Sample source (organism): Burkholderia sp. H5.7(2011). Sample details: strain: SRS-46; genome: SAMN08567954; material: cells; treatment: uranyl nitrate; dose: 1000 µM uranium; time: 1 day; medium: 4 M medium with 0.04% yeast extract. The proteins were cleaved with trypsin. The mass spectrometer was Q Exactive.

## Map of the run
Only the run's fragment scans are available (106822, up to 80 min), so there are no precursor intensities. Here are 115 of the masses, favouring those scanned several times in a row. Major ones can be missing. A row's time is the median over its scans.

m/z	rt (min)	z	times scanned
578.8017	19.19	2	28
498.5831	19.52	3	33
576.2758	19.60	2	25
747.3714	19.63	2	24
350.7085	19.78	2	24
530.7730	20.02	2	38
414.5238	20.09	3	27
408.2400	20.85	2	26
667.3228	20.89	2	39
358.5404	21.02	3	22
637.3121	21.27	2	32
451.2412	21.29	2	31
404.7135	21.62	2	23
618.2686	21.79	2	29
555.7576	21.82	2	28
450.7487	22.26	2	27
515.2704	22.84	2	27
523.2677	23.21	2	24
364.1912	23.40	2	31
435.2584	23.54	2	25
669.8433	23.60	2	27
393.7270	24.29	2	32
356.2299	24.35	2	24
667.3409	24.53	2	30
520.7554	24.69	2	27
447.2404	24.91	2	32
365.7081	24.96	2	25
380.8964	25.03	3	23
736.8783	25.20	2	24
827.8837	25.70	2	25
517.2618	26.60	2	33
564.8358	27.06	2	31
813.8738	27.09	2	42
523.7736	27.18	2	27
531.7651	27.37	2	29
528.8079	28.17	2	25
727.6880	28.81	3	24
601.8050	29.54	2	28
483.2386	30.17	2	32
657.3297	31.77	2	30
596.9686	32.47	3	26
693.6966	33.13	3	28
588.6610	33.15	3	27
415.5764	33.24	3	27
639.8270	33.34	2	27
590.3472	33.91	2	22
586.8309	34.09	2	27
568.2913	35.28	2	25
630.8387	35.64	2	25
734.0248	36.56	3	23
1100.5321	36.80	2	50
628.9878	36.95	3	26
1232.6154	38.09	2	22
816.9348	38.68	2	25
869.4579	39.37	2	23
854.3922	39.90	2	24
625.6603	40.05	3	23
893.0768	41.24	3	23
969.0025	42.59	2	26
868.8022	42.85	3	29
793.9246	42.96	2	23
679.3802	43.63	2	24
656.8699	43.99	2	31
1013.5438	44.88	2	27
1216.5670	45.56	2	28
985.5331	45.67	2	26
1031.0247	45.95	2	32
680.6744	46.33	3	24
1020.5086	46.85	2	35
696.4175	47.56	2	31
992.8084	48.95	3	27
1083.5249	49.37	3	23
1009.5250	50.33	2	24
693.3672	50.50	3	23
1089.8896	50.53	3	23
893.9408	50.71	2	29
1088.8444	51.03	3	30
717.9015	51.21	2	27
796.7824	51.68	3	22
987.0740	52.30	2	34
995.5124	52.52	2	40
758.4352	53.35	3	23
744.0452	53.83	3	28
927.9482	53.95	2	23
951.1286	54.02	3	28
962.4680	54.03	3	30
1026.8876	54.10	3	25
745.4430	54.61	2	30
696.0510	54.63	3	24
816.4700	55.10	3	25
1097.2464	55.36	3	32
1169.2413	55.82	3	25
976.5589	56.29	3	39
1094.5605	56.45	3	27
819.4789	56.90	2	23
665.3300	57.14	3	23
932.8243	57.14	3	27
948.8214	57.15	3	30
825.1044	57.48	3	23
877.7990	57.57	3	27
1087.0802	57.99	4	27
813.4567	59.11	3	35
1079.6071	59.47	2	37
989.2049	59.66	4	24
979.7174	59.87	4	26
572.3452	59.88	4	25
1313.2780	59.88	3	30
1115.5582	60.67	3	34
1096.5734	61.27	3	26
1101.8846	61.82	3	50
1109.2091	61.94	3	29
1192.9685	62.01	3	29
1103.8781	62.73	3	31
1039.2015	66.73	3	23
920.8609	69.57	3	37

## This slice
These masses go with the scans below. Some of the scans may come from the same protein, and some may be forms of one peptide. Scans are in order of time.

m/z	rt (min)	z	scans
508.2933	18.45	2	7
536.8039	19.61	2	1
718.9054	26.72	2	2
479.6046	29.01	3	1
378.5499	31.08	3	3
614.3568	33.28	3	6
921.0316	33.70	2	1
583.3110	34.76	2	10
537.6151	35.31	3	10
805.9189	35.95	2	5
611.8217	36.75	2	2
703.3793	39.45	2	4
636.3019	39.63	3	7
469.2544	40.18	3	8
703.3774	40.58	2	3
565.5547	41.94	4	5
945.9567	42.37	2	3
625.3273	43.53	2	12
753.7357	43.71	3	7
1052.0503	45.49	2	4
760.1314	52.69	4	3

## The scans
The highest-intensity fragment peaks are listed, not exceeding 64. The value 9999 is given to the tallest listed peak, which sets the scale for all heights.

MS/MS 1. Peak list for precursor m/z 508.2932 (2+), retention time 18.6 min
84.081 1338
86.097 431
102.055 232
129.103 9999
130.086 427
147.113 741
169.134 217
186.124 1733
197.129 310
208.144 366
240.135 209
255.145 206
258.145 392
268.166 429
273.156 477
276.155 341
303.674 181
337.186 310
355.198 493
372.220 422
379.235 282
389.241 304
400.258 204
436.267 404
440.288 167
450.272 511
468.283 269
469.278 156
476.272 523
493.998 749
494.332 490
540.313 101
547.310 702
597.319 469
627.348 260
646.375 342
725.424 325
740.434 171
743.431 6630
Ions assigned: {"y1": 147.113, "y2": 276.155, "y3": 389.241, "y4": 476.272, "y5": 547.310, "y6": 646.375, "y7": 743.431, "y7^2": 372.220, "y8^2": 436.267, "b3": 273.156, "b5": 469.278, "b6": 540.313, "b7": 627.348, "b8": 740.434, "y1-H2O": 129.103, "y1-NH3": 130.086, "y2-H2O": 258.145, "y7-H2O": 725.424, "b3-H2O": 255.145, "int. PV-CO": 169.134, "int. GK": 186.124, "int. PV": 197.129, "int. PVA": 268.166, "int. PVAS": 355.198, "int. PVASI": 468.283, "immonium K-NH3": 84.081, "immonium L/I": 86.097, "immonium E": 102.055}
Peptide matches:
* SGKPVASIEK | 0.99

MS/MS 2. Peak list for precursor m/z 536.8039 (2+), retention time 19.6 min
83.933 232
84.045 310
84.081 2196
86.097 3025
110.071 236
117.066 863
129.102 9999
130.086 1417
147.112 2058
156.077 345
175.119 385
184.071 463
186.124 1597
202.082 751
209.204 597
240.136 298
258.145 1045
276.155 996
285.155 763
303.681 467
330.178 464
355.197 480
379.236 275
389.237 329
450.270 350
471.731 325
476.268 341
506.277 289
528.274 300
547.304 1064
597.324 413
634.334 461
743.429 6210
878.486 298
Relative to scan 1, this peptide measures about 57.02 Da heavier. Shared peaks include that scan's y1, y2, y3, y4, y5 and y7. Shifted by that mass: scan 1's b3 to 330.178, b6 to 597.324.
Ions assigned: {"y1": 147.112, "y2": 276.155, "y3": 389.237, "y4": 476.268, "y5": 547.304, "y7": 743.429, "b2": 202.082, "b3": 330.178, "b6": 597.324, "y1-H2O": 129.102, "y1-NH3": 130.086, "y2-H2O": 258.145, "b2-H2O": 184.071, "a1": 117.066, "int. GK": 186.124, "int. PVAS": 355.197, "immonium E-H2O": 84.045, "immonium K-NH3": 84.081, "immonium L/I": 86.097}
Peptide matches:
* (cam)-SGKPVASIEK | 0.75

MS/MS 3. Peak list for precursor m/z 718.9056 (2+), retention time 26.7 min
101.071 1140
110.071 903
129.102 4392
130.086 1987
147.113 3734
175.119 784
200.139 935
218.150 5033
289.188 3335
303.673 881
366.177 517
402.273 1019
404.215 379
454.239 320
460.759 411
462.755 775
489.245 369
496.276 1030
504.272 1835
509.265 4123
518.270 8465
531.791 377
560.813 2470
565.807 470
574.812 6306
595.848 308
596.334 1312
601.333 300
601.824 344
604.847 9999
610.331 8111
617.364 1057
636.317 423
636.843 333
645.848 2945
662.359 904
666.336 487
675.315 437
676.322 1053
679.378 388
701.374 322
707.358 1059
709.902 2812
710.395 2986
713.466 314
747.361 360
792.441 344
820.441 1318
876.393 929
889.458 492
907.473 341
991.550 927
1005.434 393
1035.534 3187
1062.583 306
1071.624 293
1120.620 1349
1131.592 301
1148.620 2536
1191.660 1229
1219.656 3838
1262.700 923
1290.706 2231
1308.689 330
Ions assigned: {"y1": 147.113, "y2": 218.150, "y3": 289.188, "y4": 402.273, "y6": 617.364, "y10": 1071.624, "y11^2": 604.847, "y12^2": 662.359, "b3": 366.177, "b5": 636.317, "b6": 707.358, "b7": 820.441, "b8": 907.473, "b8^2": 454.239, "b9": 1035.534, "b9^2": 518.270, "b10": 1148.620, "b10^2": 574.812, "b11": 1219.656, "b11^2": 610.331, "b12": 1290.706, "b12^2": 645.848, "y1-H2O": 129.102, "y1-NH3": 130.086, "y2-H2O": 200.139, "y11-NH3": 1191.660, "y11-H2O^2": 595.848, "y11-NH3^2": 596.334, "b8-H2O": 889.458, "b9-H2O^2": 509.265, "b10-NH3": 1131.592, "b10-H2O^2": 565.807, "b11-NH3^2": 601.824, "b12-H2O^2": 636.843, "a10": 1120.620, "a12": 1262.700, "parent-H2O^2": 709.902, "parent-NH3^2": 710.395, "immonium Q": 101.071, "immonium H": 110.071}
Peptide matches:
* LDHNRALSQLAAK | 0.99

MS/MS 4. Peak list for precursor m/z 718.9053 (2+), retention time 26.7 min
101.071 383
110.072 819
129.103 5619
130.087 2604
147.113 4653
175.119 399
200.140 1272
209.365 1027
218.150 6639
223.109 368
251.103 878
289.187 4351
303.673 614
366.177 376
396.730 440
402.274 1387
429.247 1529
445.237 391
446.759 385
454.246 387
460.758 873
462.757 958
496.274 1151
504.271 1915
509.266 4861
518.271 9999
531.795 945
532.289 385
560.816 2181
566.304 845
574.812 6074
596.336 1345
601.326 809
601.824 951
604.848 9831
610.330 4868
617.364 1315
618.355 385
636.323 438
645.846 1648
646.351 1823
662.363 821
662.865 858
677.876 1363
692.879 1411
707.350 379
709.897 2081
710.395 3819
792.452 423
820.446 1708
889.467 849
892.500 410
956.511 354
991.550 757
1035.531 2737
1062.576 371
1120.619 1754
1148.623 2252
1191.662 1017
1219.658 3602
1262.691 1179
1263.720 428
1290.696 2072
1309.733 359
Same precursor as scan 3 and at about the same time. The peaks in common include that scan's b12^2, y1, y2, y3, y4, y6, y11^2 and y12^2.
Ions assigned: {"y1": 147.113, "y2": 218.150, "y3": 289.187, "y4": 402.274, "y6": 617.364, "y11^2": 604.848, "y12^2": 662.363, "b3": 366.177, "b5": 636.323, "b6": 707.350, "b7": 820.446, "b8^2": 454.246, "b9": 1035.531, "b9^2": 518.271, "b10": 1148.623, "b10^2": 574.812, "b11": 1219.658, "b11^2": 610.330, "b12": 1290.696, "b12^2": 645.846, "y1-H2O": 129.103, "y1-NH3": 130.087, "y2-H2O": 200.140, "y11-NH3": 1191.662, "y11-NH3^2": 596.336, "b8-H2O": 889.467, "b8-H2O^2": 445.237, "b9-H2O^2": 509.266, "b10-NH3^2": 566.304, "b11-H2O^2": 601.326, "b11-NH3^2": 601.824, "a7": 792.452, "a10": 1120.619, "a12": 1262.691, "parent-H2O^2": 709.897, "parent-NH3^2": 710.395, "immonium Q": 101.071, "immonium H": 110.072, "b12^2 13C": 646.351, "y12^2 13C": 662.865}
Peptide matches:
* LDHNRALSQLAAK | 0.99

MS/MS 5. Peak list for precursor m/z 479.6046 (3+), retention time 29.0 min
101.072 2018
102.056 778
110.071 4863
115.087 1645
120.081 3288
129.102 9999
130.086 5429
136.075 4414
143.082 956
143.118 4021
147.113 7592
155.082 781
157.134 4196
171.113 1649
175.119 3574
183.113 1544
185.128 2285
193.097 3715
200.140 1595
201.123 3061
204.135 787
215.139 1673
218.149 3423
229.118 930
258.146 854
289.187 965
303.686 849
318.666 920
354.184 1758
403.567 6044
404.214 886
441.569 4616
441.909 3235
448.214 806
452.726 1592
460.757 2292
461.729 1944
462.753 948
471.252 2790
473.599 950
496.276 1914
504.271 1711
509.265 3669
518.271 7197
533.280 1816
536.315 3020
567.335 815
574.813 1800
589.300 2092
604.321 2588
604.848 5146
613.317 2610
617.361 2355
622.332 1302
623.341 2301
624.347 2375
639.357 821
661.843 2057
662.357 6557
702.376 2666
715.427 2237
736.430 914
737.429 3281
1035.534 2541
The same neutral mass as scan 4, at another charge, but 2 min later. Shared peaks include scan 4's b9^2, b10^2, y1, y2, y3, y6, y11^2 and y12^2.
Ions assigned: {"y1": 147.113, "y2": 218.149, "y3": 289.187, "y6": 617.361, "y10^2": 536.315, "y11^2": 604.848, "y11^3": 403.567, "y12^2": 662.357, "y12^3": 441.909, "b2": 229.118, "b5^2": 318.666, "b6^2": 354.184, "b9": 1035.534, "b9^2": 518.271, "b10^2": 574.813, "y1-H2O": 129.102, "y1-NH3": 130.086, "y2-H2O": 200.140, "b9-H2O^2": 509.265, "a2": 201.123, "parent-H2O^3": 473.599, "immonium Q": 101.072, "immonium H": 110.071}
Peptide matches:
* LDHNRALSQLAAK | 0.99

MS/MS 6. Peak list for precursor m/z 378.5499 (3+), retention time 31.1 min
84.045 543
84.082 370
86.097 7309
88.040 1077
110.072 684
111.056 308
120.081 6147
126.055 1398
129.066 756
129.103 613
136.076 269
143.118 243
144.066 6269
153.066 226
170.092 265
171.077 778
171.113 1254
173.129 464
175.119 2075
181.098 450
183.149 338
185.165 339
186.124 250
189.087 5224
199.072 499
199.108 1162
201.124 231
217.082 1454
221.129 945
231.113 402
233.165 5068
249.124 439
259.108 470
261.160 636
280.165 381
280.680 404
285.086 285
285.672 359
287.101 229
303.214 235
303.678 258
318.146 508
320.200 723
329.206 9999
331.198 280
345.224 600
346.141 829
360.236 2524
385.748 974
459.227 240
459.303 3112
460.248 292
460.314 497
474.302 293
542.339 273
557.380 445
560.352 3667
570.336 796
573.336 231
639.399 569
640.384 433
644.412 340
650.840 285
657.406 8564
Ions assigned: {"y1": 175.119, "y2": 303.214, "y3": 360.236, "y4": 459.303, "y5": 560.352, "y5^2": 280.680, "y6": 657.406, "y6^2": 329.206, "y7^2": 385.748, "b2": 217.082, "y5-H2O": 542.339, "y6-H2O": 639.399, "y6-NH3": 640.384, "y6-H2O^2": 320.200, "b2-H2O": 199.072, "b3-H2O": 346.141, "b4-H2O": 459.227, "a1": 88.040, "a2": 189.087, "int. PT-CO": 171.113, "int. TV-CO": 173.129, "int. PT-H2O": 181.098, "int. GK": 186.124, "int. PT": 199.108, "int. TV": 201.124, "int. TF-CO": 221.129, "int. TF-H2O": 231.113, "int. FI-CO": 233.165, "int. TF": 249.124, "int. FI": 261.160, "immonium K-NH3": 84.082, "immonium L/I": 86.097, "immonium F": 120.081}
Peptide matches:
* DTFIPTVGKR | 0.99

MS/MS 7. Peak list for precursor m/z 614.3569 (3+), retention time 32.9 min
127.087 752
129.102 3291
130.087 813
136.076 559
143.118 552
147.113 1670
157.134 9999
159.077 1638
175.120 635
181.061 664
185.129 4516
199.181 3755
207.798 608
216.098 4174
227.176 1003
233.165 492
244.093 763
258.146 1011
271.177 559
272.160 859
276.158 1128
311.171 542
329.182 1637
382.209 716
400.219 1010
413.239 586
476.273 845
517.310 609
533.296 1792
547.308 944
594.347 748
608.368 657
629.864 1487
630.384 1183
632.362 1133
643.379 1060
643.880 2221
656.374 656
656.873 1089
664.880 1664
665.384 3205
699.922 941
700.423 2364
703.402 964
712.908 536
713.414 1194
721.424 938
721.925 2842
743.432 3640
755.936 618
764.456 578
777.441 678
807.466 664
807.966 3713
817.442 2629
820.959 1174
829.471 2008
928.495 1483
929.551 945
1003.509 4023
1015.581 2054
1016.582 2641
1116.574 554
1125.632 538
Compared with scan 1, this peptide measures about 825.48 Da heavier. Recurring here: scan 1's y1, y2, y4, y5 and y7.
Ions assigned: {"y1": 147.113, "y2": 276.158, "y4": 476.273, "y5": 547.308, "y7": 743.432, "y10": 1015.581, "y13^2": 664.880, "y14^2": 721.424, "b2": 185.129, "b3": 272.160, "b4": 400.219, "y1-H2O": 129.102, "y1-NH3": 130.087, "y2-H2O": 258.146, "y13-NH3^2": 656.374, "y14-NH3^2": 712.908, "b4-H2O": 382.209, "a2": 157.134, "int. LSQ-H2O": 311.171, "int. LSQ": 329.182}
Peptide matches:
* ALSQLAAK(carb)SGKPVASIEK | 0.85

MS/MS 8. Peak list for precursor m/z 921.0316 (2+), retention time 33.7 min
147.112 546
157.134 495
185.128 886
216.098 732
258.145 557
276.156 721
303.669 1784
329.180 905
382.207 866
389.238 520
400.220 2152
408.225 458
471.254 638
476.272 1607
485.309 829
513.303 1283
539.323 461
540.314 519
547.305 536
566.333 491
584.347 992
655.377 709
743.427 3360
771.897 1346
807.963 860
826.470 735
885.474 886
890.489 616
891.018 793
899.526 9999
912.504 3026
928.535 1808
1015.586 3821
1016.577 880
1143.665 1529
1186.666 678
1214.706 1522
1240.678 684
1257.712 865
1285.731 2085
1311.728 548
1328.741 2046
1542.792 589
The same neutral mass as scan 7, at another charge. The peaks in common include scan 7's b2, b4, y1, y2, y4, y5, y7 and y10.
Ions assigned: {"y1": 147.112, "y2": 276.156, "y3": 389.238, "y4": 476.272, "y5": 547.305, "y7": 743.427, "y9": 928.535, "y10": 1015.586, "y11": 1186.666, "y12": 1257.712, "y13": 1328.741, "b2": 185.128, "b4": 400.220, "b5": 513.303, "b6": 584.347, "b7": 655.377, "b8": 826.470, "y2-H2O": 258.145, "y12-NH3": 1240.678, "y13-NH3": 1311.728, "b4-H2O": 382.207, "b6-H2O": 566.333, "a2": 157.134, "a5": 485.309, "parent-NH3^2": 912.504, "int. SQ": 216.098, "int. LSQ": 329.180}
Peptide matches:
* ALSQLAAK(carb)SGKPVASIEK | 0.90

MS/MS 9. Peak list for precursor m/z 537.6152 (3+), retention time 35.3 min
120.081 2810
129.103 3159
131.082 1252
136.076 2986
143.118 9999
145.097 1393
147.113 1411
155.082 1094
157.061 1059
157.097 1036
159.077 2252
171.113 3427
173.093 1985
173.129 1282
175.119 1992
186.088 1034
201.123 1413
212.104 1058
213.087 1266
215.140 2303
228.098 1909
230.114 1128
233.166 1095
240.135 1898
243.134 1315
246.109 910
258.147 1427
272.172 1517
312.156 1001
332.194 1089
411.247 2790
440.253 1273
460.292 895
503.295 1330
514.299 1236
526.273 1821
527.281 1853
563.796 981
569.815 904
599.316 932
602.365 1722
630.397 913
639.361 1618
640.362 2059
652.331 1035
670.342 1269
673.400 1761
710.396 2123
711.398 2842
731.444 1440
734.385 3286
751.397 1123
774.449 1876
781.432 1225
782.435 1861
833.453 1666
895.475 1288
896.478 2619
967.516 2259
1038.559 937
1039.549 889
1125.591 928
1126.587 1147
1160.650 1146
Ions assigned: {"y1": 175.119, "y3": 411.247, "y4": 526.273, "y5": 639.361, "y6": 710.396, "y7": 781.432, "y8": 895.475, "b2": 171.113, "b3": 258.147, "b3-H2O": 240.135, "a2": 143.118, "int. SAA-H2O": 212.104, "int. SSA-H2O": 228.098, "int. SAA": 230.114, "int. SSA": 246.109}
Peptide matches:
* GLSSAASAANAAIDHVR | 0.99

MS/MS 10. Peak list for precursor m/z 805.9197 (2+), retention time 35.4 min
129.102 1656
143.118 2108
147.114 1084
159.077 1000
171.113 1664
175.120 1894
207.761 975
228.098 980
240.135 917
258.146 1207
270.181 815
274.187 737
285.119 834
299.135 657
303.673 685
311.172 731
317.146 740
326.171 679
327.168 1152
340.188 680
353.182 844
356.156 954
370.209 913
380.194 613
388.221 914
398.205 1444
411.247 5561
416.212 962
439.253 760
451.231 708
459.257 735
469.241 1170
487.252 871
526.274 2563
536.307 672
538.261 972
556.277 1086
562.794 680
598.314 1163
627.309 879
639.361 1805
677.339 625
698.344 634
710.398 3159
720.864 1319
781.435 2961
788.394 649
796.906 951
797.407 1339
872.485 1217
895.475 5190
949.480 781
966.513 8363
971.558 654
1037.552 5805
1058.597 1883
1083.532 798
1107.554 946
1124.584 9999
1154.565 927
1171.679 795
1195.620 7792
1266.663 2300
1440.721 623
Same neutral mass as scan 9, at another charge and at about the same time. Shared peaks include that scan's b3, y1, y3, y4, y5, y6, y7 and y8.
Ions assigned: {"y1": 175.120, "y2": 274.187, "y3": 411.247, "y4": 526.274, "y5": 639.361, "y6": 710.398, "y7": 781.435, "y8": 895.475, "y9": 966.513, "y10": 1037.552, "y11": 1124.584, "y11^2": 562.794, "y12": 1195.620, "y12^2": 598.314, "y13": 1266.663, "y15": 1440.721, "y15^2": 720.864, "b2": 171.113, "b3": 258.146, "b5": 416.212, "b6": 487.252, "y9-NH3": 949.480, "y11-NH3": 1107.554, "b3-H2O": 240.135, "b4-H2O": 327.168, "b5-H2O": 398.205, "b6-H2O": 469.241, "b7-H2O": 556.277, "b8-H2O": 627.309, "b9-H2O": 698.344, "a2": 143.118, "a5": 388.221, "a6": 459.257, "parent-H2O^2": 796.906, "parent-NH3^2": 797.407, "int. SA": 159.077, "int. SSAA": 317.146, "int. NAAI": 370.209}
Peptide matches:
* GLSSAASAANAAIDHVR | 0.99

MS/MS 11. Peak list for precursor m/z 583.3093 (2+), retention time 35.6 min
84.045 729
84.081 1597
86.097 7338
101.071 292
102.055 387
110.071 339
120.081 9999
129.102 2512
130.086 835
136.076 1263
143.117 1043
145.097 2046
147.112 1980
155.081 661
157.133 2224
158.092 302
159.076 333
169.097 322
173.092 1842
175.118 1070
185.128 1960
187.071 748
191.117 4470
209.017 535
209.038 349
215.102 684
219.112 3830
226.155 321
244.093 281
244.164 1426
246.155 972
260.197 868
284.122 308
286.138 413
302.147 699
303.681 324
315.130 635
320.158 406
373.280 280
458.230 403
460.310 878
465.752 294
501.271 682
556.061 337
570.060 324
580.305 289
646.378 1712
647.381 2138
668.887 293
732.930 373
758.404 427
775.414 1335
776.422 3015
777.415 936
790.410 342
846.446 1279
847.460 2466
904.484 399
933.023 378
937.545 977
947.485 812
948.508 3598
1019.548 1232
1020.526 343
Ions assigned: {"y1": 147.112, "y2": 260.197, "y3": 373.280, "y4": 460.310, "y6": 646.378, "y7": 775.414, "y8": 846.446, "b2": 219.112, "b3": 320.158, "y1-H2O": 129.102, "y1-NH3": 130.086, "y7-NH3": 758.404, "y10-NH3^2": 501.271, "b3-H2O": 302.147, "a2": 191.117, "int. AT-CO": 145.097, "int. AT-H2O": 155.081, "int. EG-CO": 159.076, "int. AT": 173.092, "int. EG": 187.071, "immonium E-H2O": 84.045, "immonium K-NH3": 84.081, "immonium L/I": 86.097, "immonium E": 102.055, "immonium F": 120.081}
Peptide matches:
* FATAEGESLLK | 0.99

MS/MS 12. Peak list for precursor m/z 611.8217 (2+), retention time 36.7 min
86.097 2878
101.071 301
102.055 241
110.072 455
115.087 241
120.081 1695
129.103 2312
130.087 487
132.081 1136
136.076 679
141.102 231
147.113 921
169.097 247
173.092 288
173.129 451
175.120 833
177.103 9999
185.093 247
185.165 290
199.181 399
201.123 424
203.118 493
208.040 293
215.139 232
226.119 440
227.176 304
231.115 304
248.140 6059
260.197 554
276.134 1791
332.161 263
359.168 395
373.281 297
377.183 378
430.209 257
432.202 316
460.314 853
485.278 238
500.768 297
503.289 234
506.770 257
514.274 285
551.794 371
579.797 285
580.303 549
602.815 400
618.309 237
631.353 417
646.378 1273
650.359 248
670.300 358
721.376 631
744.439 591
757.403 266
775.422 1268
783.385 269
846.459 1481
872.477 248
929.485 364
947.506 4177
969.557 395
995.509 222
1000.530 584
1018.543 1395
Against scan 11, the neutral mass is about 57.02 Da heavier. Shared peaks include scan 11's y1, y2, y3, y4, y6, y7 and y8. Shifted by that mass: that scan's b2 to 276.134, b3 to 377.183.
Ions assigned: {"y1": 147.113, "y2": 260.197, "y3": 373.281, "y4": 460.314, "y6": 646.378, "y7": 775.422, "y8": 846.459, "y9": 947.506, "y10": 1018.543, "b2": 276.134, "b3": 377.183, "y1-H2O": 129.103, "y1-NH3": 130.087, "y7-H2O": 757.403, "y10-H2O": 1000.530, "y10-H2O^2": 500.768, "b3-H2O": 359.168, "b4-H2O": 430.209, "a1": 177.103, "a2": 248.140, "parent-H2O^2": 602.815, "int. AT": 173.092, "int. SL-CO": 173.129, "int. LL-CO": 199.181, "int. SL": 201.123, "int. LL": 227.176, "immonium L/I": 86.097, "immonium E": 102.055, "immonium F": 120.081}
Peptide matches:
* (cam)-FATAEGESLLK | 0.80

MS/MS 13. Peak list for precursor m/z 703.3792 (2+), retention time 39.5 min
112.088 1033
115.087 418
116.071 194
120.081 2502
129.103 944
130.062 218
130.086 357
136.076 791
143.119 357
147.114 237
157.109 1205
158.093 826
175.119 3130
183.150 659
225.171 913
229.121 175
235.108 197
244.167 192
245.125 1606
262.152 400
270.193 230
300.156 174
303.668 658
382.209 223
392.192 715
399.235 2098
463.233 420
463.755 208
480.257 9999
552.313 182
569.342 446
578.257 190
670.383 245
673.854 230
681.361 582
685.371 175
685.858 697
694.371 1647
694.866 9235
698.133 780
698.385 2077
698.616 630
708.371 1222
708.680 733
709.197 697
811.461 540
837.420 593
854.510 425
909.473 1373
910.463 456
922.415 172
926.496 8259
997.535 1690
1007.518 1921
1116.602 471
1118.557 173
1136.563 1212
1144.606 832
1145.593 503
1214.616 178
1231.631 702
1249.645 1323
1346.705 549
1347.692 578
Ions assigned: {"y1": 175.119, "y2": 262.152, "y4": 480.257, "y6": 708.371, "y7": 837.420, "y9": 1007.518, "y10": 1136.563, "y11": 1249.645, "b2": 270.193, "b3": 399.235, "b5": 569.342, "b6": 698.385, "b7": 811.461, "b8": 926.496, "b8^2": 463.755, "b9": 997.535, "b10": 1144.606, "b11": 1231.631, "y1-H2O": 157.109, "y1-NH3": 158.093, "y2-NH3": 245.125, "y3-NH3": 392.192, "y4-NH3": 463.233, "y5-NH3": 578.257, "y10-H2O": 1118.557, "b3-NH3": 382.209, "b5-NH3": 552.313, "b6-NH3": 681.361, "b8-NH3": 909.473, "b11-NH3": 1214.616, "a10": 1116.602, "parent-H2O^2": 694.371, "parent-NH3^2": 694.866, "int. ID": 229.121, "int. FS": 235.108, "int. IEG": 300.156, "immonium R-NH3": 112.088, "immonium F": 120.081}
Peptide matches:
* RIEGLEIDAFSR | 0.99

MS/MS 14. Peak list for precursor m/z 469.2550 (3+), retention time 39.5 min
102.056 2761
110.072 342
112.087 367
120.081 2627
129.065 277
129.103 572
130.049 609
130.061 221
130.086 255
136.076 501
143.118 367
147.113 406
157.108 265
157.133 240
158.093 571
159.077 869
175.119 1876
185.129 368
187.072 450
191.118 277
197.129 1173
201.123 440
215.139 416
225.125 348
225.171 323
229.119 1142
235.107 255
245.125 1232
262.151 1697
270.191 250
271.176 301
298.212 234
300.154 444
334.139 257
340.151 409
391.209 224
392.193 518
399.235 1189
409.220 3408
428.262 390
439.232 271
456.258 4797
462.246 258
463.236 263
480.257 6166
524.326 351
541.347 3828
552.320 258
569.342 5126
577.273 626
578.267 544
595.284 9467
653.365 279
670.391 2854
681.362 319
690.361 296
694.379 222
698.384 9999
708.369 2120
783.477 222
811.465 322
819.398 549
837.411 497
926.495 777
Same neutral mass as scan 13, in a different charge state and at about the same time. Recurring here: that scan's b6, b7, b8, y1, y2, y4, y6 and y7.
Ions assigned: {"y1": 175.119, "y2": 262.151, "y3": 409.220, "y4": 480.257, "y5": 595.284, "y6": 708.369, "y7": 837.411, "b2": 270.191, "b3": 399.235, "b4": 456.258, "b5": 569.342, "b6": 698.384, "b7": 811.465, "b8": 926.495, "y1-H2O": 157.108, "y1-NH3": 158.093, "y2-NH3": 245.125, "y3-H2O": 391.209, "y3-NH3": 392.193, "y4-H2O": 462.246, "y4-NH3": 463.236, "y5-H2O": 577.273, "y6-H2O": 690.361, "y7-H2O": 819.398, "b3-H2O^2": 191.118, "b4-NH3": 439.232, "b5-NH3": 552.320, "b6-NH3": 681.362, "a4": 428.262, "a5": 541.347, "a6": 670.391, "a7": 783.477, "int. EG-CO": 159.077, "int. EG": 187.072, "int. ID-CO": 201.123, "int. ID": 229.119, "int. FS": 235.107, "int. IEG": 300.154, "int. DAF": 334.139, "immonium E": 102.056, "immonium R-NH3": 112.087, "immonium F": 120.081}
Peptide matches:
* RIEGLEIDAFSR | 0.99

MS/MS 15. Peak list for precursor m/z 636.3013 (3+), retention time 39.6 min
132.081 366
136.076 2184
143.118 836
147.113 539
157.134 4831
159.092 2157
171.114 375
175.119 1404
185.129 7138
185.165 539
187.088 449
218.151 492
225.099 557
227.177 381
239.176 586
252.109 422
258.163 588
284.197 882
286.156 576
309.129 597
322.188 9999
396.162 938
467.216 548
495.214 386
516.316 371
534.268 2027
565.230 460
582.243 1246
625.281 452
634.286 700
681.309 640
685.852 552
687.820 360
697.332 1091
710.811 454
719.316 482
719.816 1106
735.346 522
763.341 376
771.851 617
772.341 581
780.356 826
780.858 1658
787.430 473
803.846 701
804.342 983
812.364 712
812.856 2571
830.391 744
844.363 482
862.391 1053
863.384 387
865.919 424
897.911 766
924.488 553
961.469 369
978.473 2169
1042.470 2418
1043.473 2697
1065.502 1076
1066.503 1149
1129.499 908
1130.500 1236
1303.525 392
Ions assigned: {"y1": 175.119, "y2": 322.188, "y4": 534.268, "y5": 697.332, "y6": 844.363, "y8": 1042.470, "y9": 1129.499, "y12^2": 719.316, "b2": 185.129, "b3": 284.197, "y8-CH4SO": 978.473, "y9-CH4SO": 1065.502, "y13-NH3^2": 803.846, "a2": 157.134, "int. AV-CO": 143.118, "int. AV": 171.114, "int. HS": 225.099, "int. NH": 252.109, "int. VW-CO": 258.163, "int. VW": 286.156, "int. GNH": 309.129, "int. GNHS": 396.162, "int. WGNH": 495.214, "immonium Y": 136.076, "immonium W": 159.092, "y13-NH3^2 13C": 804.342, "y8 13C": 1043.473, "y9-CH4SO 13C": 1066.503, "y9 13C": 1130.500}
Peptide matches:
* LAVWGNHSPTM(ox)YPDFR | 0.99

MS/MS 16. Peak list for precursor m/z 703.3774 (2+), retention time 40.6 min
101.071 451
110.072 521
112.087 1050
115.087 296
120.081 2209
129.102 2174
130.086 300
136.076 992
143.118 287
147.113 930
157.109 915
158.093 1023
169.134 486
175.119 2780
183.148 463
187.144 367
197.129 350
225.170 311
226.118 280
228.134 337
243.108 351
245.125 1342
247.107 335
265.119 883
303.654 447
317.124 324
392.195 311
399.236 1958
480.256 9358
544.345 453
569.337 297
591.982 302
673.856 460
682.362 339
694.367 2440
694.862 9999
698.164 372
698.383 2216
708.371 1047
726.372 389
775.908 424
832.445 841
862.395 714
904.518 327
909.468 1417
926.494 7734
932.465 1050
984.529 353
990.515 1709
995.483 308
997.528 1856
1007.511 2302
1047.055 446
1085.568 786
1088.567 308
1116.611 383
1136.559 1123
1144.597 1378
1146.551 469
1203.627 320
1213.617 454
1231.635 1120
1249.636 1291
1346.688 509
The same neutral mass as scan 14, at another charge. Shared peaks include scan 14's b3, b5, b6, b8, y1, y4 and y6.
Ions assigned: {"y1": 175.119, "y4": 480.256, "y6": 708.371, "y9": 1007.511, "y10": 1136.559, "y11": 1249.636, "b3": 399.236, "b5": 569.337, "b6": 698.383, "b8": 926.494, "b9": 997.528, "b10": 1144.597, "b11": 1231.635, "y1-H2O": 157.109, "y1-NH3": 158.093, "y2-NH3": 245.125, "y3-NH3": 392.195, "b8-NH3": 909.468, "b11-H2O": 1213.617, "a10": 1116.611, "parent-H2O^2": 694.367, "parent-NH3^2": 694.862, "immonium R-NH3": 112.087, "immonium F": 120.081}
Peptide matches:
* RIEGLEIDAFSR | 0.99

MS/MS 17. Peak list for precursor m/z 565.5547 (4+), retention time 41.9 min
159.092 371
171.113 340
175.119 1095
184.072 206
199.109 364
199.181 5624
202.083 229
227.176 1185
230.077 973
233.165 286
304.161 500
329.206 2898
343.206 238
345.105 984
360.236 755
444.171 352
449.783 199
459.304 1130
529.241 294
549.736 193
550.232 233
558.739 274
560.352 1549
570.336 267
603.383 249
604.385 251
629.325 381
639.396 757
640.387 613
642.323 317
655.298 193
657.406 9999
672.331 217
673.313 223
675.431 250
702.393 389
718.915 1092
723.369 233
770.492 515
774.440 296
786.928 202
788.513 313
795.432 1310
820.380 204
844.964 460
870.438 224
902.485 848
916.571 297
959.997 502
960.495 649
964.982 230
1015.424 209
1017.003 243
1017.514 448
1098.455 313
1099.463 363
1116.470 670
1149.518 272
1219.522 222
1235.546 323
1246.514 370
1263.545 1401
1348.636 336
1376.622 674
Relative to scan 6, the neutral mass is about 1125.56 Da heavier. The peaks in common include that scan's y1, y3, y4, y5, y6 and y6^2.
Ions assigned: {"y1": 175.119, "y3": 360.236, "y4": 459.304, "y5": 560.352, "y6": 657.406, "y6^2": 329.206, "y7": 770.492, "y12^2": 702.393, "y13^2": 795.432, "y14^2": 844.964, "y15^2": 902.485, "y16^2": 959.997, "b2": 227.176, "y3-NH3": 343.206, "y6-H2O": 639.396, "a2": 199.181, "int. PT-CO": 171.113, "int. PT": 199.109, "int. ND-CO": 202.083, "int. ND": 230.077, "int. NDD": 345.105, "int. NDDV": 444.171, "immonium W": 159.092, "y16^2 13C": 960.495}
Peptide matches:
* LINDDVWNRDTFIPTVGKR | 0.99

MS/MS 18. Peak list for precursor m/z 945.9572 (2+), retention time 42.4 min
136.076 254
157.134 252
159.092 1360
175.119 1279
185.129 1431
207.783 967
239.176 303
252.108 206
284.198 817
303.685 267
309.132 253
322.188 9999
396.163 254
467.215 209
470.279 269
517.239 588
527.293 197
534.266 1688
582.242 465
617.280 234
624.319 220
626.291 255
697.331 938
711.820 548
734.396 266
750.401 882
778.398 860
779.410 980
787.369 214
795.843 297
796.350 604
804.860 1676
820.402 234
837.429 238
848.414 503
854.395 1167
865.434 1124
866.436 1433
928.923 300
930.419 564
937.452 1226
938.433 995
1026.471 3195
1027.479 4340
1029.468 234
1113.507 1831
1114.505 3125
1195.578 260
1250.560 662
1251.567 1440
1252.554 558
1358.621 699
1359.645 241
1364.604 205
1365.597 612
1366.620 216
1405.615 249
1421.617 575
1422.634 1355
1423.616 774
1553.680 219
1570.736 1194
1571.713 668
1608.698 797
Against scan 15, the neutral mass is about 15.98 Da lighter. Recurring here: that scan's b2, b3, y1, y2, y4 and y5. Moved by the same mass: that scan's y8 to 1026.471, y9 to 1113.507.
Ions assigned: {"y1": 175.119, "y2": 322.188, "y4": 534.266, "y5": 697.331, "y8": 1026.471, "y9": 1113.507, "y10": 1250.560, "y11": 1364.604, "y12": 1421.617, "b2": 185.129, "b3": 284.198, "b4": 470.279, "b5": 527.293, "b7": 778.398, "b8": 865.434, "y4-NH3": 517.239, "y10-NH3^2": 617.280, "y13-NH3^2": 795.843, "b6-NH3": 624.319, "b8-NH3": 848.414, "a2": 157.134, "a7": 750.401, "int. NH": 252.108, "int. GNH": 309.132, "int. GNHS": 396.163, "immonium Y": 136.076, "immonium W": 159.092}
Peptide matches:
* LAVWGNHSPTMYPDFR | 0.99

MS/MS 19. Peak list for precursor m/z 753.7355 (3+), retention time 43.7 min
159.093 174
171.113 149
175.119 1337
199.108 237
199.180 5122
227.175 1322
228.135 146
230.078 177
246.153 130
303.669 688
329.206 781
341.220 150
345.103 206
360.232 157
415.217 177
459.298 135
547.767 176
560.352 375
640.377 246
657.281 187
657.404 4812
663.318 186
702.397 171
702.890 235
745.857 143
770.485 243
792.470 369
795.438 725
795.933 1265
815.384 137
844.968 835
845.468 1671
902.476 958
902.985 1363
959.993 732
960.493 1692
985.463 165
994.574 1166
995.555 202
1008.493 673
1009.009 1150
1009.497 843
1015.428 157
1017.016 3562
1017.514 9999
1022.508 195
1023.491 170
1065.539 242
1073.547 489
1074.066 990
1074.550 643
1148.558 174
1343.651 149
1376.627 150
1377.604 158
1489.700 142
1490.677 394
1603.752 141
Same neutral mass as scan 17, at another charge, but 2 min later. The peaks in common include scan 17's y6, y6^2, y7, y12^2, y13^2, y14^2, y15^2 and y16^2.
Ions assigned: {"y1": 175.119, "y3": 360.232, "y4": 459.298, "y5": 560.352, "y6": 657.404, "y6^2": 329.206, "y7": 770.485, "y12^2": 702.397, "y13^2": 795.438, "y14^2": 844.968, "y15^2": 902.476, "y16^2": 959.993, "y17^2": 1017.016, "y18^2": 1073.547, "b2": 227.175, "b3": 341.220, "b12": 1489.700, "y6-NH3": 640.377, "y17-NH3^2": 1008.493, "b11-NH3^2": 663.318, "a2": 199.180, "int. PT-CO": 171.113, "int. PT": 199.108, "int. IN": 228.135, "int. ND": 230.078, "int. NDD": 345.103, "immonium W": 159.093, "y13^2 13C": 795.933, "y14^2 13C": 845.468, "y15^2 13C": 902.985}
Peptide matches:
* LINDDVWNRDTFIPTVGKR | 0.99

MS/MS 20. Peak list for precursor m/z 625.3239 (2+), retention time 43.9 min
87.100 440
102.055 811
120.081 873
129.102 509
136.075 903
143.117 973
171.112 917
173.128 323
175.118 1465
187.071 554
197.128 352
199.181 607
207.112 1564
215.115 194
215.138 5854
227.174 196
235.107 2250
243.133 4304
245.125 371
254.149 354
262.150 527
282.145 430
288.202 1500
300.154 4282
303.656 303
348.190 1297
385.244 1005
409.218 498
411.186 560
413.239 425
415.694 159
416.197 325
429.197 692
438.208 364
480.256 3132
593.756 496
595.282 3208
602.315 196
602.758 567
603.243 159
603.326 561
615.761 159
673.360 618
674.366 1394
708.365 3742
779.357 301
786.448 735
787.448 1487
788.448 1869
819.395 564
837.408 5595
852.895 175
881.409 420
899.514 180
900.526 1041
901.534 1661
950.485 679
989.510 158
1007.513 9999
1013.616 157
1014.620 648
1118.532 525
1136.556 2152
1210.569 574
Against scan 16, the neutral mass is about 156.11 Da lighter. The peaks in common include that scan's y1, y4, y6, y9 and y10. Moved by the same mass: that scan's b3 to 243.133 (b2 here), b5 to 413.239 (b4 here).
Ions assigned: {"y1": 175.118, "y2": 262.150, "y3": 409.218, "y4": 480.256, "y5": 595.282, "y6": 708.365, "y7": 837.408, "y8": 950.485, "y9": 1007.513, "y10": 1136.556, "b2": 243.133, "b3": 300.154, "b4": 413.239, "y2-NH3": 245.125, "y7-H2O": 819.395, "y9-H2O": 989.510, "b3-H2O": 282.145, "a2": 215.138, "a4": 385.244, "int. GL-CO": 143.117, "int. GL": 171.112, "int. EG": 187.071, "int. FS-CO": 207.112, "int. FS": 235.107, "int. EGLE": 429.197, "immonium E": 102.055, "immonium F": 120.081}
Peptide matches:
* IEGLEIDAFSR | 0.99

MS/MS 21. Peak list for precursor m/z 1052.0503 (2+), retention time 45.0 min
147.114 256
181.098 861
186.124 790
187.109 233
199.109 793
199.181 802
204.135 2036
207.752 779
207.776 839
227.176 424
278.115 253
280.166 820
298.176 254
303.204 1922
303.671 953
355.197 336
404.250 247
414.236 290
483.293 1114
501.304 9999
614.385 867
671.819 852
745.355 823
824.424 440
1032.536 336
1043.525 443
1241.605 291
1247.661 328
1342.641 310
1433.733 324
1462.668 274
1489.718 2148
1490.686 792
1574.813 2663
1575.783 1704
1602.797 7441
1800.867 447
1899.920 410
Compared with scan 19, this peptide measures about 156.10 Da lighter. Shared peaks include that scan's b2 and b12. Moved by the same mass: that scan's y3 to 204.135 (y2 here), y4 to 303.204 (y3 here), y5 to 404.250 (y4 here), y6 to 501.304 (y5 here), y7 to 614.385 (y6 here).
Ions assigned: {"y1": 147.114, "y2": 204.135, "y3": 303.204, "y4": 404.250, "y5": 501.304, "y6": 614.385, "y11": 1247.661, "y12": 1433.733, "y14^2": 824.424, "b2": 227.176, "b10": 1241.605, "b11": 1342.641, "b11^2": 671.819, "b12": 1489.718, "b12^2": 745.355, "b13": 1602.797, "b15": 1800.867, "y2-H2O": 186.124, "y2-NH3": 187.109, "y5-H2O": 483.293, "a2": 199.181, "parent-NH3^2": 1043.525, "int. PT-H2O": 181.098, "int. PT": 199.109, "int. PTV-H2O": 280.166, "int. PTV": 298.176, "int. PTVG": 355.197}
Peptide matches:
* LINDDVWNRDTFIPTVGK | 0.99

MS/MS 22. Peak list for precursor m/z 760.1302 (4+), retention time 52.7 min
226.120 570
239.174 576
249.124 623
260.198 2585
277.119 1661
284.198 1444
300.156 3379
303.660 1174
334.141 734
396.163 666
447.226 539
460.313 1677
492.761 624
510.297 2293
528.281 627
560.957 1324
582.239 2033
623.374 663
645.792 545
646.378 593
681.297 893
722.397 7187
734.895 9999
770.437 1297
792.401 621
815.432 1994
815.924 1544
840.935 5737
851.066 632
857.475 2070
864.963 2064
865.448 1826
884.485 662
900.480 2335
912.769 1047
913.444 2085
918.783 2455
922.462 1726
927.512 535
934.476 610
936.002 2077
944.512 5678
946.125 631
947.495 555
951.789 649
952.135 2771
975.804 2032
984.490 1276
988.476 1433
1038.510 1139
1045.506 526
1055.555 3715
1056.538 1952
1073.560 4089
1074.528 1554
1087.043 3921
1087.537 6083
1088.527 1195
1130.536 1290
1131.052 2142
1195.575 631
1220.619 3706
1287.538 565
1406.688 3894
Relative to scan 11, this peptide measures about 1871.89 Da heavier. Shared peaks include scan 11's y2, y4 and y6.
Ions assigned: {"y2": 260.198, "y4": 460.313, "y6": 646.378, "y9": 947.495, "y13^2": 734.895, "y14^2": 792.401, "y15^2": 840.935, "y15^3": 560.957, "y16^2": 922.462, "y18^2": 1038.510, "y19^2": 1087.043, "y20^2": 1130.536, "y24^3": 918.783, "y25^3": 951.789, "b3": 284.198, "b8": 865.448, "y16-H2O^2": 913.444, "b10-H2O": 1045.506, "b19-H2O^2": 1087.537, "int. GNHS": 396.163}
Peptide matches:
* LAVWGNHSPTMYPDFRFATAEGESLLK | 0.99

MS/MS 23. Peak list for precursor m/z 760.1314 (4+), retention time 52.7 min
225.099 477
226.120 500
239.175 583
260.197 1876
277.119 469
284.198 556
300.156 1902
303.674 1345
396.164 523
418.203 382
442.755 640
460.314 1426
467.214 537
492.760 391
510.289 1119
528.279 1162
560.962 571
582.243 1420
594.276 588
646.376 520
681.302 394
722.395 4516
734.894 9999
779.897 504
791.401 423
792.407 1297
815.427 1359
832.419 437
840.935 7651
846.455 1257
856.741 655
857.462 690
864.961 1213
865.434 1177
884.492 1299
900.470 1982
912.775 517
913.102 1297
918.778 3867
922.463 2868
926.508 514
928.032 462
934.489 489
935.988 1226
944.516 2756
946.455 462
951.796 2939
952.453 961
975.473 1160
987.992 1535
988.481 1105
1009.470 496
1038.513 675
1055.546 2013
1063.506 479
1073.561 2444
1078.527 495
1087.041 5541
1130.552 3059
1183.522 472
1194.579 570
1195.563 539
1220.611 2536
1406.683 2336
Same precursor as scan 22 and at about the same time. The peaks in common include scan 22's y15^2, y15^3, y16^2, y18^2, y19^2, y20^2, y24^3 and y25^3.
Ions assigned: {"y2": 260.197, "y4": 460.314, "y6": 646.376, "y8": 846.455, "y13^2": 734.894, "y14^2": 792.407, "y15^2": 840.935, "y15^3": 560.962, "y16^2": 922.463, "y17^2": 987.992, "y18^2": 1038.513, "y19^2": 1087.041, "y20^2": 1130.552, "y23^3": 856.741, "y24^3": 918.778, "y25^3": 951.796, "y26^3": 975.473, "b3": 284.198, "b8": 865.434, "b11": 1194.579, "y15-NH3^2": 832.419, "y19-NH3^2": 1078.527, "int. HS": 225.099, "int. GNHS": 396.164}
Peptide matches:
* LAVWGNHSPTMYPDFRFATAEGESLLK | 0.99

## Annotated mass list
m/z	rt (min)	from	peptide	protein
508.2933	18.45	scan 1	SGKPVASIEK	mdh
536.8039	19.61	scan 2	(cam)-SGKPVASIEK (uncertain)	mdh, if the peptide is right
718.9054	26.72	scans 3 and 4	LDHNRALSQLAAK	mdh
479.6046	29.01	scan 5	LDHNRALSQLAAK	mdh
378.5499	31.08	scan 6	DTFIPTVGKR	mdh
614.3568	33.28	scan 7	ALSQLAAK(carb)SGKPVASIEK	mdh
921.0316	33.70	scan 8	ALSQLAAK(carb)SGKPVASIEK	mdh
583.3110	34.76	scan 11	FATAEGESLLK	mdh
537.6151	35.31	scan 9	GLSSAASAANAAIDHVR	mdh
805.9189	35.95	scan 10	GLSSAASAANAAIDHVR	mdh
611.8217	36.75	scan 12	(cam)-FATAEGESLLK (uncertain)	mdh, if the peptide is right
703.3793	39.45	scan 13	RIEGLEIDAFSR	mdh
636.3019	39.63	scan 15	LAVWGNHSPTM(ox)YPDFR	mdh
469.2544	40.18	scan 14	RIEGLEIDAFSR	mdh
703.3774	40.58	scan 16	RIEGLEIDAFSR	mdh
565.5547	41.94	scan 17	LINDDVWNRDTFIPTVGKR	mdh
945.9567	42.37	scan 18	LAVWGNHSPTMYPDFR	mdh
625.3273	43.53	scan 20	IEGLEIDAFSR	mdh
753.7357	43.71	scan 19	LINDDVWNRDTFIPTVGKR	mdh
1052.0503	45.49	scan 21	LINDDVWNRDTFIPTVGK	mdh
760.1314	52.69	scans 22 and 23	LAVWGNHSPTMYPDFRFATAEGESLLK	mdh

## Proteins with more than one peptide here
- Scans 1, 3, 4, 5, 6, 7, 8, 9, 10, 11, 13, 14, 15, 16, 17, 18, 19, 20, 21, 22 and 23: 12 peptides of Malate dehydrogenase (mdh, A0A117YVA9, Burkholderia ubonensis). These scans cover residues 159-227, 236-252 and 294-305 of its 327 residues. Scans 2 and 12 may belong here too.